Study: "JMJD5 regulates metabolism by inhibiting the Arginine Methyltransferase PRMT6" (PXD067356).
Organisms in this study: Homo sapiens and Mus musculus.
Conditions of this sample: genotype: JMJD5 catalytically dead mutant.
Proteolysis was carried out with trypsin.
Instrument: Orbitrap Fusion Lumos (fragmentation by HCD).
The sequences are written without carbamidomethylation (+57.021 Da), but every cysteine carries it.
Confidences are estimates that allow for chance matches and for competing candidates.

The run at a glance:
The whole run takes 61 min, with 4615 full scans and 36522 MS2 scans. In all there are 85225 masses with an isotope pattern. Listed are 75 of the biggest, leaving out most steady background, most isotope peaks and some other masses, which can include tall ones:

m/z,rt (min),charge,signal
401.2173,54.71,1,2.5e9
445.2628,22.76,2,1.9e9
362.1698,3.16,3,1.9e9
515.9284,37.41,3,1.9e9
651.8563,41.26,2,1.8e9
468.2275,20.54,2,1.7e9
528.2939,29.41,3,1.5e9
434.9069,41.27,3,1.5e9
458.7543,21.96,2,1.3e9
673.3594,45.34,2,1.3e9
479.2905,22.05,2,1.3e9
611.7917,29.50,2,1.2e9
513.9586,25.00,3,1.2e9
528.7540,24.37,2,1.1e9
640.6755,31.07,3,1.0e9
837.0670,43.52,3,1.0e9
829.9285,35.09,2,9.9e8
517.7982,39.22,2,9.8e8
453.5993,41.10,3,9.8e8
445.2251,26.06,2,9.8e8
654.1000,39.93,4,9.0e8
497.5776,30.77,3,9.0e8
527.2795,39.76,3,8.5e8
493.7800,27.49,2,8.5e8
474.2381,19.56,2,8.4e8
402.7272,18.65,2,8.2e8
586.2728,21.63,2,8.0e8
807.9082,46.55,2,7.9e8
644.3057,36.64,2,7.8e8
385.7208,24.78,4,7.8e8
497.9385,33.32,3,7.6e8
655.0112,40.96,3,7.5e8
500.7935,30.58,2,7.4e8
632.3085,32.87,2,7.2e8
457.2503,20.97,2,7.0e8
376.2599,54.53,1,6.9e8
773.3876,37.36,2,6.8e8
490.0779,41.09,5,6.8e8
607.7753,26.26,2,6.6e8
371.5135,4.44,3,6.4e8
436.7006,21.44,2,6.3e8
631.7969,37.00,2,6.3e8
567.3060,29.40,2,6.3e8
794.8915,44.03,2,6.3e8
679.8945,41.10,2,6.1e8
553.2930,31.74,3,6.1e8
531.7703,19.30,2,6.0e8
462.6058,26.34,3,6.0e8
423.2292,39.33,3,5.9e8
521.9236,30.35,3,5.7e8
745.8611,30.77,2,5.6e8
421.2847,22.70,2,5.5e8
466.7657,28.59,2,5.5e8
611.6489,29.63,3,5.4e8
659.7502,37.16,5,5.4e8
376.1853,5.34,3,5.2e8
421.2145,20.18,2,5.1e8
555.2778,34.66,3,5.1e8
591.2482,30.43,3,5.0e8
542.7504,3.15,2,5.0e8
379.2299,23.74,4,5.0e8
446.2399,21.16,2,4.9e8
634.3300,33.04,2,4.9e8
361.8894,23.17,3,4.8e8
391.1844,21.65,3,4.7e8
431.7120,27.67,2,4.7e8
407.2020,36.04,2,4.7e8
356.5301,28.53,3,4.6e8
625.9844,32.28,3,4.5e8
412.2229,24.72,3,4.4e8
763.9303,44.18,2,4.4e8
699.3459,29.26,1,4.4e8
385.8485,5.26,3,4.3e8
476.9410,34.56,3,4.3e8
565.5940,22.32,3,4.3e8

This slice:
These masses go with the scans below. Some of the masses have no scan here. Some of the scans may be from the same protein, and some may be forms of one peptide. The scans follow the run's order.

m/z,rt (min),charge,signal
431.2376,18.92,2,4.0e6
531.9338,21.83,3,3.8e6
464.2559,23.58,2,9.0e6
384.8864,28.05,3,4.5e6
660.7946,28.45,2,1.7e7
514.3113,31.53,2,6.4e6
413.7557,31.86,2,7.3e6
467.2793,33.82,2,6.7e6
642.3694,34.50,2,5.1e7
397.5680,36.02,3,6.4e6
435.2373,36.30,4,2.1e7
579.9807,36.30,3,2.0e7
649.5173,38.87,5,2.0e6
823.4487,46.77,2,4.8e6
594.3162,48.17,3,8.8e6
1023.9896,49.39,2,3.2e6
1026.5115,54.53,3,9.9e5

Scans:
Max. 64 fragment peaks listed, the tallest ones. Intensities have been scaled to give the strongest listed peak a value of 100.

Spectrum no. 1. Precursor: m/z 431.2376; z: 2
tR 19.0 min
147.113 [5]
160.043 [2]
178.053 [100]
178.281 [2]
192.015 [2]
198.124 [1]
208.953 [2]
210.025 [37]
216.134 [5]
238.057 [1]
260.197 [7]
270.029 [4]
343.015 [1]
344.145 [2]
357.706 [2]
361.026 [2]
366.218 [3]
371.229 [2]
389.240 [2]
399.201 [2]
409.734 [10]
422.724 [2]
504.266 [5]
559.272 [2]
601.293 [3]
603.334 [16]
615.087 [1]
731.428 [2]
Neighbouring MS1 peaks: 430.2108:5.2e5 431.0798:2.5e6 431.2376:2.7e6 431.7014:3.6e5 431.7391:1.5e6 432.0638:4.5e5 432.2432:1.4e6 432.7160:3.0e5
Peaks accounted for:
- y(1), 147.113
- y(2), 260.197
- y(3), 389.240
- y(4), 504.266
- y(5), 603.334
- y(6), 731.428
- y(6)²⁺, 366.218
- y(3)-H2O, 371.229
- y(6)-NH3²⁺, 357.706
- precursor-NH3²⁺, 422.724
Proposed peptide: (+43.01)-SKVDELK
Est. probability: 90%
Protein: RalA-binding protein 1 (RALBP1, Q15311)

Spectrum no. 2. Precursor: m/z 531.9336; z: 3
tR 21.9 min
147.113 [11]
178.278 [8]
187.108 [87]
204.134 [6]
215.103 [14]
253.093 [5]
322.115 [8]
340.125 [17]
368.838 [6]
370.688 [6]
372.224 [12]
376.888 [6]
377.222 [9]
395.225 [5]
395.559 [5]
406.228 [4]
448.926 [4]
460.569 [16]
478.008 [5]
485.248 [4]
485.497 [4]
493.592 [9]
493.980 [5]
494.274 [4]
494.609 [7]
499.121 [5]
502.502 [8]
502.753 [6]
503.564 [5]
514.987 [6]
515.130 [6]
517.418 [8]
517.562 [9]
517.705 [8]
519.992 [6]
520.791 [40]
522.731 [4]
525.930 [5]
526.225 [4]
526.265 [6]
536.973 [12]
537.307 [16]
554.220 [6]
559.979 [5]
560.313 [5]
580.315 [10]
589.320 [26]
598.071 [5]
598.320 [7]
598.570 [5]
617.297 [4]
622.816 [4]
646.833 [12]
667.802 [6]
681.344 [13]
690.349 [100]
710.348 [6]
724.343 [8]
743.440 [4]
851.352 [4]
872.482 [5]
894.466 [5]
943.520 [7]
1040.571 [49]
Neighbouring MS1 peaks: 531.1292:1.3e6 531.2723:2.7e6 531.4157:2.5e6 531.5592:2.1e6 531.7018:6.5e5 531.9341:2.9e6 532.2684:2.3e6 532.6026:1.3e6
Peaks accounted for:
- y(1), 147.113
- y(6), 743.440
- y(6)²⁺, 372.224
- y(7), 872.482
- y(8), 943.520
- y(9), 1040.571
- y(9)²⁺, 520.791
- y(10)²⁺, 589.320
- y(11)²⁺, 646.833
- y(12)²⁺, 690.349
- y(12)³⁺, 460.569
- y(13)³⁺, 493.592
- b(2), 215.103
- b(5), 554.220
- b(8), 851.352
- b(12)²⁺, 667.802
- b(13)²⁺, 724.343
- y(10)-H2O²⁺, 580.315
- y(12)-H2O²⁺, 681.344
- a(2), 187.108
- a(5), 526.225
- precursor-H2O³⁺, 525.930
- DH internal, 253.093
- SDH-H2O internal, 322.115
- SDH internal, 340.125
- precursor-H2O³⁺+i, 526.265
Proposed peptide: DVSDHPAEERPTLK
Est. probability: 99%
Protein: Protocadherin-19 (PCDH19, Q8TAB3)

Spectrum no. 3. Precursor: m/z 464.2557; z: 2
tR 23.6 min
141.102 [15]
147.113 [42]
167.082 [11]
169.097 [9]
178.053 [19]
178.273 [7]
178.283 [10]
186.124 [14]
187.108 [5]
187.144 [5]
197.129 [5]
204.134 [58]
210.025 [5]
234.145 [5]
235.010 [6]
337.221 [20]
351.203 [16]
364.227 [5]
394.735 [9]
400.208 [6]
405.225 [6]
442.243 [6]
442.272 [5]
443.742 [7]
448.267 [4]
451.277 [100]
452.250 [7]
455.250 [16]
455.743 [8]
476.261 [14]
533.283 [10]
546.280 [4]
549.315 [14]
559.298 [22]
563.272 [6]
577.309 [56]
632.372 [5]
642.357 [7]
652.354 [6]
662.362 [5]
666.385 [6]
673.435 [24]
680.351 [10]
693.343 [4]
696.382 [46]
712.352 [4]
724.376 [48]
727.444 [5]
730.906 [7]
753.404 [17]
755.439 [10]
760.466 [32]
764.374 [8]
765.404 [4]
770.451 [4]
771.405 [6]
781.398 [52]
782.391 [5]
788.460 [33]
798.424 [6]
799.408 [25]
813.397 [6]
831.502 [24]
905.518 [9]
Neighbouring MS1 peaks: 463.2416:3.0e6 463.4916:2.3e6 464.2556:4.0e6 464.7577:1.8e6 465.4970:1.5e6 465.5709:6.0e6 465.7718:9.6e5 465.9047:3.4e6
Peaks accounted for:
- y(1), 147.113
- y(2), 204.134
- y(3), 351.203
- y(4), 452.250
- y(7), 771.405
- b(3), 405.225
- b(4), 476.261
- b(5), 577.309
- b(6), 724.376
- b(7), 781.398
- y(2)-H2O, 186.124
- y(2)-NH3, 187.108
- b(5)-H2O, 559.298
- b(7)-NH3, 764.374
- a(4), 448.267
- a(5), 549.315
- a(6), 696.382
- a(7), 753.404
- precursor-H2O²⁺, 455.250
- precursor-NH3²⁺, 455.743
Proposed peptide: RTFATFGK
Est. probability: 99%
Protein: Protocadherin-19 (PCDH19, Q8TAB3)

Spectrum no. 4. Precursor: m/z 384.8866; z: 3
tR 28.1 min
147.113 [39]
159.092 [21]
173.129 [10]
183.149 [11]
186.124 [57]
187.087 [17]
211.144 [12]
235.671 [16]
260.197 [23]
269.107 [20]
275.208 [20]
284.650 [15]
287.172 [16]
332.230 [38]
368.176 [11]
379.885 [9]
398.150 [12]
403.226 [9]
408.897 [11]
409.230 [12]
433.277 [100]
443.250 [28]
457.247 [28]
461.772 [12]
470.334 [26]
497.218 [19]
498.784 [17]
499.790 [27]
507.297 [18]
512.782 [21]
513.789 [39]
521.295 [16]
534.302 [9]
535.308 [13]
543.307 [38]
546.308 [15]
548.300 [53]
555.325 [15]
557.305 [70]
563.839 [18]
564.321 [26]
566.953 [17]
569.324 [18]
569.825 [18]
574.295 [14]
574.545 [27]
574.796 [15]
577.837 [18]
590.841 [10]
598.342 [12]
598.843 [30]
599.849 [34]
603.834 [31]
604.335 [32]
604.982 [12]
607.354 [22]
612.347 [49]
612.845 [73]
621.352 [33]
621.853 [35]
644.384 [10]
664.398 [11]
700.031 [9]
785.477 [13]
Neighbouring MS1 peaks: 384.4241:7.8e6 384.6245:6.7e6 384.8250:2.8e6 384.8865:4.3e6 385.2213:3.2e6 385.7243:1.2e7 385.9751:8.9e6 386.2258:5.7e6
Peaks accounted for:
- y(1), 147.113
- y(2), 260.197
- y(4), 470.334
- y(4)²⁺, 235.671
- y(7), 785.477
- y(8)²⁺, 461.772
- b(3), 368.176
- b(4), 497.218
Proposed peptide: VMHEVSPILK
Est. probability: 90%
Protein: Protocadherin-19 (PCDH19, Q8TAB3)

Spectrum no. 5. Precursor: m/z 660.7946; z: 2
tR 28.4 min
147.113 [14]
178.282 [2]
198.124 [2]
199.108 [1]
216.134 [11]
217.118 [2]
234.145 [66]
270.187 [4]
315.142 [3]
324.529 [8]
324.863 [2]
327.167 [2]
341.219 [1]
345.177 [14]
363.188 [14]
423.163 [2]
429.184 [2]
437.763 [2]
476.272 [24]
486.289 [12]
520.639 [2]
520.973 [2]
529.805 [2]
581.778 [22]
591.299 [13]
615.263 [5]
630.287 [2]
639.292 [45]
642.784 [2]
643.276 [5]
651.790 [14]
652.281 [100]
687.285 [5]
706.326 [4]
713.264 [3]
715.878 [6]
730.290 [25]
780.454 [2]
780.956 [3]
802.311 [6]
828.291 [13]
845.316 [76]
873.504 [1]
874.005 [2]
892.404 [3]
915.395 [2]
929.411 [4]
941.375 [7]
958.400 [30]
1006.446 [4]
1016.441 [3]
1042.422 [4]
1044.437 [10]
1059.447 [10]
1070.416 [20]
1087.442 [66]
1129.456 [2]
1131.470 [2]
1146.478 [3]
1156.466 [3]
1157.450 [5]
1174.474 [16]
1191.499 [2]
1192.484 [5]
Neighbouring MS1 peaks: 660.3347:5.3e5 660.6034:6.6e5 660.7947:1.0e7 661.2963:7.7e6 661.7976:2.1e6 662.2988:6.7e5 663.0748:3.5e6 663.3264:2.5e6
Peaks accounted for:
- y(1), 147.113
- y(2), 234.145
- y(3), 363.188
- y(4), 476.272
- y(5), 591.299
- y(6), 706.326
- y(7), 892.404
- y(8), 1006.446
- y(9)²⁺, 581.778
- b(2), 315.142
- b(3), 429.184
- b(4), 615.263
- b(5), 730.290
- b(6), 845.316
- b(6)²⁺, 423.163
- b(7), 958.400
- b(8), 1087.442
- b(9), 1174.474
- y(2)-H2O, 216.134
- y(2)-NH3, 217.118
- y(3)-H2O, 345.177
- b(5)-NH3, 713.264
- b(6)-NH3, 828.291
- b(7)-NH3, 941.375
- b(8)-NH3, 1070.416
- b(9)-H2O, 1156.466
- b(9)-NH3, 1157.450
- a(8), 1059.447
- a(9), 1146.478
- precursor-H2O²⁺, 651.790
- precursor-NH3²⁺, 652.281
Proposed peptide: (+43.01)-DRNWDDIESK
Est. probability: 90%
Protein: Centrosomal protein of 170 kDa (CEP170, Q5SW79) (or a close relative)

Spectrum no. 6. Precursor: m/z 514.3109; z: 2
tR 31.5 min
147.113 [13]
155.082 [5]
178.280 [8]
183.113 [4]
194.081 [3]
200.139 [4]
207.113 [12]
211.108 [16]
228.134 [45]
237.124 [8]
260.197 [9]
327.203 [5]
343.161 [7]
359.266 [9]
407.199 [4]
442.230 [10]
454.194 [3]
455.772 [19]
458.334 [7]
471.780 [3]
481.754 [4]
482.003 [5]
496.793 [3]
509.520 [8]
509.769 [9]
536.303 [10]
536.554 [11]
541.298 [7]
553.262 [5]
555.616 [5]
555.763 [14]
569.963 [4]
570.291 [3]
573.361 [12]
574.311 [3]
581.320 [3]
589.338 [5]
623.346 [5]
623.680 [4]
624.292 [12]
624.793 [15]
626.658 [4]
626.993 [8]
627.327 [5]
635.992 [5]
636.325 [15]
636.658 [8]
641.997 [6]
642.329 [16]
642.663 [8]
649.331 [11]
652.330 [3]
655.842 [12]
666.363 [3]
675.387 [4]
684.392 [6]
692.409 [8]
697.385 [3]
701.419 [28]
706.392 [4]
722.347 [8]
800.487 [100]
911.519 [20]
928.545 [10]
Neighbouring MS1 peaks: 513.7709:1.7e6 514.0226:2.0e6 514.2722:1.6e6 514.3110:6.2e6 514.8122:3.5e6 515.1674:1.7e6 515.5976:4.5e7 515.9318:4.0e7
Peaks accounted for:
- y(1), 147.113
- y(2), 260.197
- y(3), 359.266
- y(4), 458.334
- y(5), 573.361
- y(6), 701.419
- y(7), 800.487
- y(8), 928.545
- b(2), 228.134
- b(3), 327.203
- b(5), 570.291
- y(6)-NH3, 684.392
- y(8)-NH3, 911.519
- y(8)-H2O²⁺, 455.772
- b(2)-NH3, 211.108
- b(5)-NH3, 553.262
- b(6)-NH3, 652.330
- a(2), 200.139
- VQD internal, 343.161
- VQDV internal, 442.230
Proposed peptide: VQVQDVVLK
Est. probability: 99%
Protein: S1 RNA-binding domain-containing protein 1 (SRBD1, Q8N5C6)

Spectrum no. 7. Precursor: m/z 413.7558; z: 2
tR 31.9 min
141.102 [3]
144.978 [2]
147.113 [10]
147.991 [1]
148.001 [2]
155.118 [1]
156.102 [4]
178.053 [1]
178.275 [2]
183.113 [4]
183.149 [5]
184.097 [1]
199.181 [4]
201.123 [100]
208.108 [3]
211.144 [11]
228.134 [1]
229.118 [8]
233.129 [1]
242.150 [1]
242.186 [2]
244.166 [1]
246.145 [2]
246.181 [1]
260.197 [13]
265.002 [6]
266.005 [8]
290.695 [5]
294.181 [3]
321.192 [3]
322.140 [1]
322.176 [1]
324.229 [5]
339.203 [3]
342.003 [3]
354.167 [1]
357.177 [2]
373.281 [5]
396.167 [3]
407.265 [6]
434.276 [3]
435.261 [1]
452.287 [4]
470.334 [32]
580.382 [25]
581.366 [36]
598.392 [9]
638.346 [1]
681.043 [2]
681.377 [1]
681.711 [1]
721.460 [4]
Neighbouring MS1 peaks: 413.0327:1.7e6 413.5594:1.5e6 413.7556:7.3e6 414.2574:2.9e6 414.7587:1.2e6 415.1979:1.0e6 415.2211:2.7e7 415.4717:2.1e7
Peaks accounted for:
- y(1), 147.113
- y(2), 260.197
- y(3), 373.281
- y(4), 470.334
- y(5), 598.392
- b(2), 229.118
- b(3), 357.177
- y(2)-H2O, 242.186
- y(5)-NH3, 581.366
- a(2), 201.123
- PL-CO internal, 183.149
- PL internal, 211.144
- IQ internal, 242.150
- PLI internal, 324.229
- IQP internal, 339.203
- IQPL internal, 452.287
Proposed peptide: DIQPLIK
Est. probability: 95%
Protein: Transcription initiation factor TFIID subunit 2 (TAF2, Q6P1X5) (or a close relative)

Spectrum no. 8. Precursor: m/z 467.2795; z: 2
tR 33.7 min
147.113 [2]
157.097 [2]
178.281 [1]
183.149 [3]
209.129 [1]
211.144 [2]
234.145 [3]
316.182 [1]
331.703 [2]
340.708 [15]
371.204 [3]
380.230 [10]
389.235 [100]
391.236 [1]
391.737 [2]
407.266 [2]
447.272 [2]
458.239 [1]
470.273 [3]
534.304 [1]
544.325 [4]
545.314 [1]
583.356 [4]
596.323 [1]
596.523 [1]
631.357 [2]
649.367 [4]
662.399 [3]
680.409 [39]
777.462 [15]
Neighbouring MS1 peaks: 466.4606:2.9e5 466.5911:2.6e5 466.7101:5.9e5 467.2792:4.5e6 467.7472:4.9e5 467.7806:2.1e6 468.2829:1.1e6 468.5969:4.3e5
Peaks accounted for:
- y(1), 147.113
- y(2), 234.145
- y(3), 371.204
- y(4), 470.273
- y(5), 583.356
- y(6), 680.409
- y(6)²⁺, 340.708
- y(7), 777.462
- y(7)²⁺, 389.235
- b(1), 157.097
- y(6)-H2O, 662.399
- y(6)-H2O²⁺, 331.703
- y(7)-H2O²⁺, 380.230
- PL-CO internal, 183.149
- PL internal, 211.144
- PPLV internal, 407.266
- PLVH internal, 447.272
- PLVHS internal, 534.304
- PPLVH internal, 544.325
- PPLVHS internal, 631.357
Proposed peptide: (+43.01)-IPPLVHSK
Est. probability: 85%
Other candidates: something unlisted - 15%
Protein: Centrosomal protein of 170 kDa (CEP170, Q5SW79) (or a close relative)

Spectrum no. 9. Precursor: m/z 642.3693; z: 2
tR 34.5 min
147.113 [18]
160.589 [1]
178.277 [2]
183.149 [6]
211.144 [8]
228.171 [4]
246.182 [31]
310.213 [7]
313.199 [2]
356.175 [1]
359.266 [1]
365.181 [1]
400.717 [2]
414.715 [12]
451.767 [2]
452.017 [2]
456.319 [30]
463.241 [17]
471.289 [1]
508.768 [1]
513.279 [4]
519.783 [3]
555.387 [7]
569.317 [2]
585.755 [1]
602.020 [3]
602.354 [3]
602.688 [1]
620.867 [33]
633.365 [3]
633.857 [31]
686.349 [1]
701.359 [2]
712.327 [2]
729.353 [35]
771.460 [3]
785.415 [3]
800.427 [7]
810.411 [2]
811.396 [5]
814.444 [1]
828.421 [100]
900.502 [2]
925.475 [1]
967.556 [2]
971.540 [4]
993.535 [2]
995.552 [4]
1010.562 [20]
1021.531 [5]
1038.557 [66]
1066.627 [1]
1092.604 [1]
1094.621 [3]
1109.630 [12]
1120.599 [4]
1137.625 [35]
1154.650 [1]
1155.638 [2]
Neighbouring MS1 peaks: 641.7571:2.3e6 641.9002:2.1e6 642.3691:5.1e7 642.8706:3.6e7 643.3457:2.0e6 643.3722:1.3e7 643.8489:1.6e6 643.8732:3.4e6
Peaks accounted for:
- y(1), 147.113
- y(2), 246.182
- y(3), 359.266
- y(4), 456.319
- y(5), 555.387
- y(7), 771.460
- y(8), 900.502
- y(9), 971.540
- b(2), 313.199
- b(4), 513.279
- b(6), 729.353
- b(6)²⁺, 365.181
- b(7), 828.421
- b(7)²⁺, 414.715
- b(8), 925.475
- b(8)²⁺, 463.241
- b(9), 1038.557
- b(9)²⁺, 519.783
- b(10), 1137.625
- b(10)²⁺, 569.317
- y(2)-H2O, 228.171
- y(10)-H2O, 1109.630
- b(6)-NH3, 712.327
- b(6)-H2O²⁺, 356.175
- b(7)-H2O, 810.411
- b(7)-NH3, 811.396
- b(9)-NH3, 1021.531
- b(10)-NH3, 1120.599
- a(6), 701.359
- a(7), 800.427
- a(9), 1010.562
- precursor-H2O²⁺, 633.365
- precursor-NH3²⁺, 633.857
- PI-CO internal, 183.149
- PI internal, 211.144
- VPI internal, 310.213
Proposed peptide: (+43.01)-LRAESEVPIVK
Est. probability: 85%
Other candidates: something unlisted - 15%
Protein: Centrosomal protein of 170 kDa (CEP170, Q5SW79) (or a close relative)

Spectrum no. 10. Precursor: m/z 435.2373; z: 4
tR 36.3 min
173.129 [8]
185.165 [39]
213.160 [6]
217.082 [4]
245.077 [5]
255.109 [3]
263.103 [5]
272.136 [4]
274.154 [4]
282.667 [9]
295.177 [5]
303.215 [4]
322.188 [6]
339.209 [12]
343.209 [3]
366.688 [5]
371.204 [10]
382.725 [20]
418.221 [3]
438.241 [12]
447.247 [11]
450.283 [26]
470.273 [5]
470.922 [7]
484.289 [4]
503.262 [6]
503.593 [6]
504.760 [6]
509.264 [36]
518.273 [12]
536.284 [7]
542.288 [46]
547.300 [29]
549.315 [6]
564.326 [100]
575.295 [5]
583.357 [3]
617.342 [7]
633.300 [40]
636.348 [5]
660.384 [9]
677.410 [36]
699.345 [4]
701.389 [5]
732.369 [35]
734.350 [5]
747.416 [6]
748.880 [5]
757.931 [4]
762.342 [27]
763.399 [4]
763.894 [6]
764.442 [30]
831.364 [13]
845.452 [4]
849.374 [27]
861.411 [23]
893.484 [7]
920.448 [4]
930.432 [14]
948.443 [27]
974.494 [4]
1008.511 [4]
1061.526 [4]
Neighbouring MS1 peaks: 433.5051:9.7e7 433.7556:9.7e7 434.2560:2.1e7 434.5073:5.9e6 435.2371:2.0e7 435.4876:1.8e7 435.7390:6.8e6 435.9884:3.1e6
Peaks accounted for:
- y(2), 303.215
- y(3), 450.283
- y(4), 564.326
- y(4)²⁺, 282.667
- y(5), 677.410
- y(5)²⁺, 339.209
- y(6), 764.442
- y(6)²⁺, 382.725
- y(7), 893.484
- y(7)²⁺, 447.247
- y(8), 1008.511
- y(8)²⁺, 504.760
- y(11)³⁺, 470.922
- y(12)²⁺, 763.399
- y(12)³⁺, 509.264
- y(13)³⁺, 542.288
- b(2), 213.160
- b(4), 484.289
- b(5), 583.357
- b(7), 845.452
- b(8), 974.494
- b(9), 1061.526
- y(4)-NH3, 547.300
- y(4)-NH3²⁺, 274.154
- y(5)-NH3, 660.384
- y(6)-NH3, 747.416
- y(7)-H2O²⁺, 438.241
- a(2), 185.165
- ES internal, 217.082
- DE internal, 245.077
- FD internal, 263.103
- DR internal, 272.136
- VDR internal, 371.204
- NFR internal, 418.221
- VDRV internal, 470.273
- DRVF internal, 518.273
- y(12)²⁺+i, 763.894
Proposed peptide: LVDRVFDESLNFRK
Est. probability: 99%
Protein: Centrosomal protein of 170 kDa (CEP170, Q5SW79)

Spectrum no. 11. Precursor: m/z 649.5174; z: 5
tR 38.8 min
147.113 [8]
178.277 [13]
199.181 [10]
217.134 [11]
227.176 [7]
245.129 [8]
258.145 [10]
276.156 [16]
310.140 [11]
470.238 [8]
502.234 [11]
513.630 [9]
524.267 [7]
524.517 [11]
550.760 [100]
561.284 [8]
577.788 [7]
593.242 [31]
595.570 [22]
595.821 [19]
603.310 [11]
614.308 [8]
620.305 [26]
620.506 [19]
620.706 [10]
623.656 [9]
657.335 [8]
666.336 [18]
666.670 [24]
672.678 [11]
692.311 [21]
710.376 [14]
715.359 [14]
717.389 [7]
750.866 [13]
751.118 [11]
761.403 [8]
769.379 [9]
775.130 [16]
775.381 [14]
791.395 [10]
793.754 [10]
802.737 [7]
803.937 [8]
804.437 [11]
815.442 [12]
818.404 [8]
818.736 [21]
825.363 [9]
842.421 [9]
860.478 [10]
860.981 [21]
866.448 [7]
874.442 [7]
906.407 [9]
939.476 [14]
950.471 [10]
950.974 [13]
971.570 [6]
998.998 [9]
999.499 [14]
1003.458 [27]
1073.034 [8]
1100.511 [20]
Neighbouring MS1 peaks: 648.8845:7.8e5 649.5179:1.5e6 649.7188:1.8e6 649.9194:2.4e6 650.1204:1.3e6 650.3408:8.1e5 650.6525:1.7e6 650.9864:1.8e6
Peaks accounted for:
- y(1), 147.113
- y(2), 276.156
- y(5), 593.242
- y(6), 692.311
- y(8), 906.407
- y(9), 1003.458
- y(9)²⁺, 502.234
- y(10), 1100.511
- y(10)²⁺, 550.760
- b(2), 245.129
- b(17)²⁺, 939.476
- b(19)³⁺, 715.359
- b(22)³⁺, 818.404
- y(2)-H2O, 258.145
- b(18)-H2O²⁺, 998.998
- b(18)-NH3²⁺, 999.499
- a(2), 217.134
- PPD internal, 310.140
- b(22)³⁺+i, 818.736
Proposed peptide: FPGLYRTGEPSPPHDILHEPPDVVSDDEK
Est. probability: 90%
Protein: RalA-binding protein 1 (RALBP1, Q15311)

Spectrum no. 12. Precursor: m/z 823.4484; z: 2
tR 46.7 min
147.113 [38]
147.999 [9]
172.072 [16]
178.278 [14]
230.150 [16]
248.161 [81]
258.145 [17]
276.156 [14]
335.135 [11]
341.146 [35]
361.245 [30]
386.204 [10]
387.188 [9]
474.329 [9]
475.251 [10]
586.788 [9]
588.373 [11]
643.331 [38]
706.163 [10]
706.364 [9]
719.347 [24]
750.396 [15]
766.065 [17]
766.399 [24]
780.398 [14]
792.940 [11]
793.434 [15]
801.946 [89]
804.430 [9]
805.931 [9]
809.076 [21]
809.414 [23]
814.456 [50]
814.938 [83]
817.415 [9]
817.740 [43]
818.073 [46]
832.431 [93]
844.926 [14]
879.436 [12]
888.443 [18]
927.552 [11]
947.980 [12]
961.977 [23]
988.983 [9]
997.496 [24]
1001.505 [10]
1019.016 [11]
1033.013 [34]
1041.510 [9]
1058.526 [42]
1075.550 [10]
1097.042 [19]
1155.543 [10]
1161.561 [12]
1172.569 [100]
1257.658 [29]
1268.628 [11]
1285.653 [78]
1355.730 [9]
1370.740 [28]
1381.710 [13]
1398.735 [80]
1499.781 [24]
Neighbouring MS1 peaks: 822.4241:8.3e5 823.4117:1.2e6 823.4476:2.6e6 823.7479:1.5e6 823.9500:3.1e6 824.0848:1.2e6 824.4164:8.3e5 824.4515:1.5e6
Peaks accounted for:
- y(1), 147.113
- y(2), 248.161
- y(3), 361.245
- y(4), 474.329
- y(5), 588.373
- y(8), 927.552
- b(1), 172.072
- b(2), 335.135
- b(5), 719.347
- b(6), 832.431
- b(8), 1058.526
- b(9), 1172.569
- b(9)²⁺, 586.788
- b(10), 1285.653
- b(10)²⁺, 643.331
- b(11), 1398.735
- b(12), 1499.781
- b(12)²⁺, 750.396
- y(2)-H2O, 230.150
- b(8)-NH3, 1041.510
- b(9)-NH3, 1155.543
- b(10)-NH3, 1268.628
- b(11)-NH3, 1381.710
- a(6), 804.430
- a(10), 1257.658
- a(11), 1370.740
- precursor-NH3²⁺, 814.938
- PEN internal, 341.146
Proposed peptide: (+43.01)-QYLRDLPENLLTK
Est. probability: 85%
Other candidates: something unlisted - 15%
Protein: RalA-binding protein 1 (RALBP1, Q15311)

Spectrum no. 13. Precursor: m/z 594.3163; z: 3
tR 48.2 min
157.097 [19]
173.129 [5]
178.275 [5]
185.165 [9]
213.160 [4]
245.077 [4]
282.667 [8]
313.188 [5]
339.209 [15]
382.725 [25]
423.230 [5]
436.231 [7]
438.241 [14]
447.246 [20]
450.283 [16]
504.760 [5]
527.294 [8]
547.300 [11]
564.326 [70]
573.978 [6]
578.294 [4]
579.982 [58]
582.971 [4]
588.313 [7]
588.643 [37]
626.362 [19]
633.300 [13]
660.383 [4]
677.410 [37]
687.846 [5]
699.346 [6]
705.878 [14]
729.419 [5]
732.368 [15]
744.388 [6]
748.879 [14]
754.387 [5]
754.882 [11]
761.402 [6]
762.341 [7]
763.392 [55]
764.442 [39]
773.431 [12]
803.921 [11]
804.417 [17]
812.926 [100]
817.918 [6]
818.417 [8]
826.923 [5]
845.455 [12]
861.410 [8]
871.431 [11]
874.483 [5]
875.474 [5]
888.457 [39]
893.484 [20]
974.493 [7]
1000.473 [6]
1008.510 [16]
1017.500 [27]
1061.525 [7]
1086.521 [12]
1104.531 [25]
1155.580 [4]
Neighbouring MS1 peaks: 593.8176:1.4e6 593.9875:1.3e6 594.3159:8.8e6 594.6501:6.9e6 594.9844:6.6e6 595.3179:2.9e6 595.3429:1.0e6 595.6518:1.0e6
Relative to scan 10, this peptide measures about 43.01 Da heavier. Recurring here: that scan's y(5)²⁺, y(6), y(6)²⁺, y(7), y(7)²⁺, y(8), y(8)²⁺ and y(12)²⁺. Moved by the same mass: that scan's b(4) to 527.294, b(5) to 626.362, b(7) to 888.457, b(8) to 1017.500, b(9) to 1104.531.
Peaks accounted for:
- y(3), 450.283
- y(4), 564.326
- y(4)²⁺, 282.667
- y(5), 677.410
- y(5)²⁺, 339.209
- y(6), 764.442
- y(6)²⁺, 382.725
- y(7), 893.484
- y(7)²⁺, 447.246
- y(8), 1008.510
- y(8)²⁺, 504.760
- y(9), 1155.580
- y(9)²⁺, 578.294
- y(11)²⁺, 705.878
- y(12)²⁺, 763.392
- y(13)²⁺, 812.926
- b(1), 157.097
- b(4), 527.294
- b(5), 626.362
- b(6), 773.431
- b(7), 888.457
- b(8), 1017.500
- b(9), 1104.531
- b(13)²⁺, 817.918
- y(4)-NH3, 547.300
- y(5)-NH3, 660.383
- y(7)-H2O, 875.474
- y(7)-H2O²⁺, 438.241
- y(12)-H2O²⁺, 754.387
- y(12)-NH3²⁺, 754.882
- y(13)-H2O²⁺, 803.921
- y(13)-NH3²⁺, 804.417
- b(7)-NH3, 871.431
- b(8)-NH3, 1000.473
- b(9)-H2O, 1086.521
- precursor-H2O³⁺, 588.313
- precursor-NH3³⁺, 588.643
- DE internal, 245.077
- b(13)²⁺+i, 818.417
Proposed peptide: (+43.01)-LVDRVFDESLNFRK
Est. probability: 85%
Other candidates: something unlisted - 15%
Protein: Centrosomal protein of 170 kDa (CEP170, Q5SW79)

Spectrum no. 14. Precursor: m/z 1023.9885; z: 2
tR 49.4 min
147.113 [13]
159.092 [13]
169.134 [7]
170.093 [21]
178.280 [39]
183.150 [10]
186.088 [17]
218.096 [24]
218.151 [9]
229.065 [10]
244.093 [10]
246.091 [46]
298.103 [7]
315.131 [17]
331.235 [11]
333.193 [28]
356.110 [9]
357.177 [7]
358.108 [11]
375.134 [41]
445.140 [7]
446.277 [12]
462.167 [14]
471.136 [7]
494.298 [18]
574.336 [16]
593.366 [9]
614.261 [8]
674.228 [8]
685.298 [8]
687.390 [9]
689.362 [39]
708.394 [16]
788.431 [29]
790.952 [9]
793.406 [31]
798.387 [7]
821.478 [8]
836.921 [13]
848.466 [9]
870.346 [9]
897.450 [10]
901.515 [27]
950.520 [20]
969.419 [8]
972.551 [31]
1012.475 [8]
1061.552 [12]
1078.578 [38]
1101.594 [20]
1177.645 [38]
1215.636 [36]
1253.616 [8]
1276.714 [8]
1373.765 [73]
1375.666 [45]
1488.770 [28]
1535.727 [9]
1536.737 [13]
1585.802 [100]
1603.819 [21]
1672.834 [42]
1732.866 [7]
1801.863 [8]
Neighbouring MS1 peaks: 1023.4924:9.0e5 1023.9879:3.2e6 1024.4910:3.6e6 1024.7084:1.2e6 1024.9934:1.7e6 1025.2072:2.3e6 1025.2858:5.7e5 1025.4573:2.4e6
Peaks accounted for:
- y(1), 147.113
- y(2), 333.193
- y(3), 446.277
- y(4), 574.336
- y(5), 689.362
- y(6), 788.431
- y(7), 901.515
- y(8), 972.551
- y(9), 1101.594
- y(10), 1215.636
- y(11), 1375.666
- y(13), 1585.802
- y(13)²⁺, 793.406
- y(14), 1672.834
- y(14)²⁺, 836.921
- b(2), 246.091
- b(3), 375.134
- b(4), 462.167
- b(2)-NH3, 229.065
- b(3)-NH3, 358.108
- b(4)-NH3, 445.140
- a(2), 218.096
- NE internal, 244.093
- NEA internal, 315.131
- DQL internal, 357.177
- PLCNE internal, 614.261
- PLCNEA internal, 685.298
- imm. W, 159.092
Proposed peptide: NMESPLCNEALVDQLWK
Est. probability: 99%
Protein: Transcription initiation factor TFIID subunit 2 (TAF2, Q6P1X5)

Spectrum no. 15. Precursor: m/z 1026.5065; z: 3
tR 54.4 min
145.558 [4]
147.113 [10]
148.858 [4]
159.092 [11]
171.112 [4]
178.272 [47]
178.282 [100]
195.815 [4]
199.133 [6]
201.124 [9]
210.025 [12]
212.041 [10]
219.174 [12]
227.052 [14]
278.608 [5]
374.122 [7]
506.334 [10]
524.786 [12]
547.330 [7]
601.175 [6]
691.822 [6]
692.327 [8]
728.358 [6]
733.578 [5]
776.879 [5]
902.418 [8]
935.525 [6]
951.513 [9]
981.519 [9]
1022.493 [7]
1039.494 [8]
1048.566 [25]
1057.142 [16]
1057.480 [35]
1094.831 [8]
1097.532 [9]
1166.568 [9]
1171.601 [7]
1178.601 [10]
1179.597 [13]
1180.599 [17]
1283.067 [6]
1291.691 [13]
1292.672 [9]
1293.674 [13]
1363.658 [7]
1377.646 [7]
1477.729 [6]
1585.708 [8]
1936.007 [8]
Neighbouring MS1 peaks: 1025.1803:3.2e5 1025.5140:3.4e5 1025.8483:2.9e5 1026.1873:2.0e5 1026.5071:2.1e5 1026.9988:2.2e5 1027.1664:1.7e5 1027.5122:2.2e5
Peaks accounted for: -
Proposed peptide: unassigned

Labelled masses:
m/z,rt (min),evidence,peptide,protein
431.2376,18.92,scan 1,(+43.01)-SKVDELK,RALBP1
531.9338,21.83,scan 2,DVSDHPAEERPTLK,PCDH19
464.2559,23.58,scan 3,RTFATFGK,PCDH19
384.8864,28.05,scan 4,VMHEVSPILK,PCDH19
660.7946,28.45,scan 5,(+43.01)-DRNWDDIESK,CEP170 (or a close relative)
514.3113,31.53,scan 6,VQVQDVVLK,SRBD1
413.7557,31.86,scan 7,DIQPLIK,TAF2 (or a close relative)
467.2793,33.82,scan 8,(+43.01)-IPPLVHSK,CEP170 (or a close relative)
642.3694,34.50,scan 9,(+43.01)-LRAESEVPIVK,CEP170 (or a close relative)
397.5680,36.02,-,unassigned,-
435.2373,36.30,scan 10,LVDRVFDESLNFRK,CEP170
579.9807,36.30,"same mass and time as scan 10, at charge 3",LVDRVFDESLNFRK,CEP170
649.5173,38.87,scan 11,FPGLYRTGEPSPPHDILHEPPDVVSDDEK,RALBP1
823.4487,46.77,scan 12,(+43.01)-QYLRDLPENLLTK,RALBP1
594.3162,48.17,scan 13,(+43.01)-LVDRVFDESLNFRK,CEP170
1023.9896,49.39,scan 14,NMESPLCNEALVDQLWK,TAF2
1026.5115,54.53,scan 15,unassigned,-

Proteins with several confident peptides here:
- Scans 1, 11 and 12: 3 peptides of RalA-binding protein 1 (RALBP1, Q15311). These scans cover residues 38-66, 238-244 and 269-281 of its 655 residues.
- Scans 2, 3 and 4: 3 peptides of Protocadherin-19 (PCDH19, Q8TAB3). These scans cover residues 1013-1034 and 1121-1130 of its 1148 residues.
- Scans 5, 8, 9, 10 and 13: 4 peptides of Centrosomal protein of 170 kDa (CEP170, Q5SW79). These scans cover residues 1354-1375 and 1447-1467 of its 1584 residues. 3 of the peptides could also come from a close relative.
- Scans 7 and 14: 2 peptides of Transcription initiation factor TFIID subunit 2 (TAF2, Q6P1X5). These scans cover residues 514-520 and 939-955 of its 1199 residues. 1 of the peptides could also come from a close relative.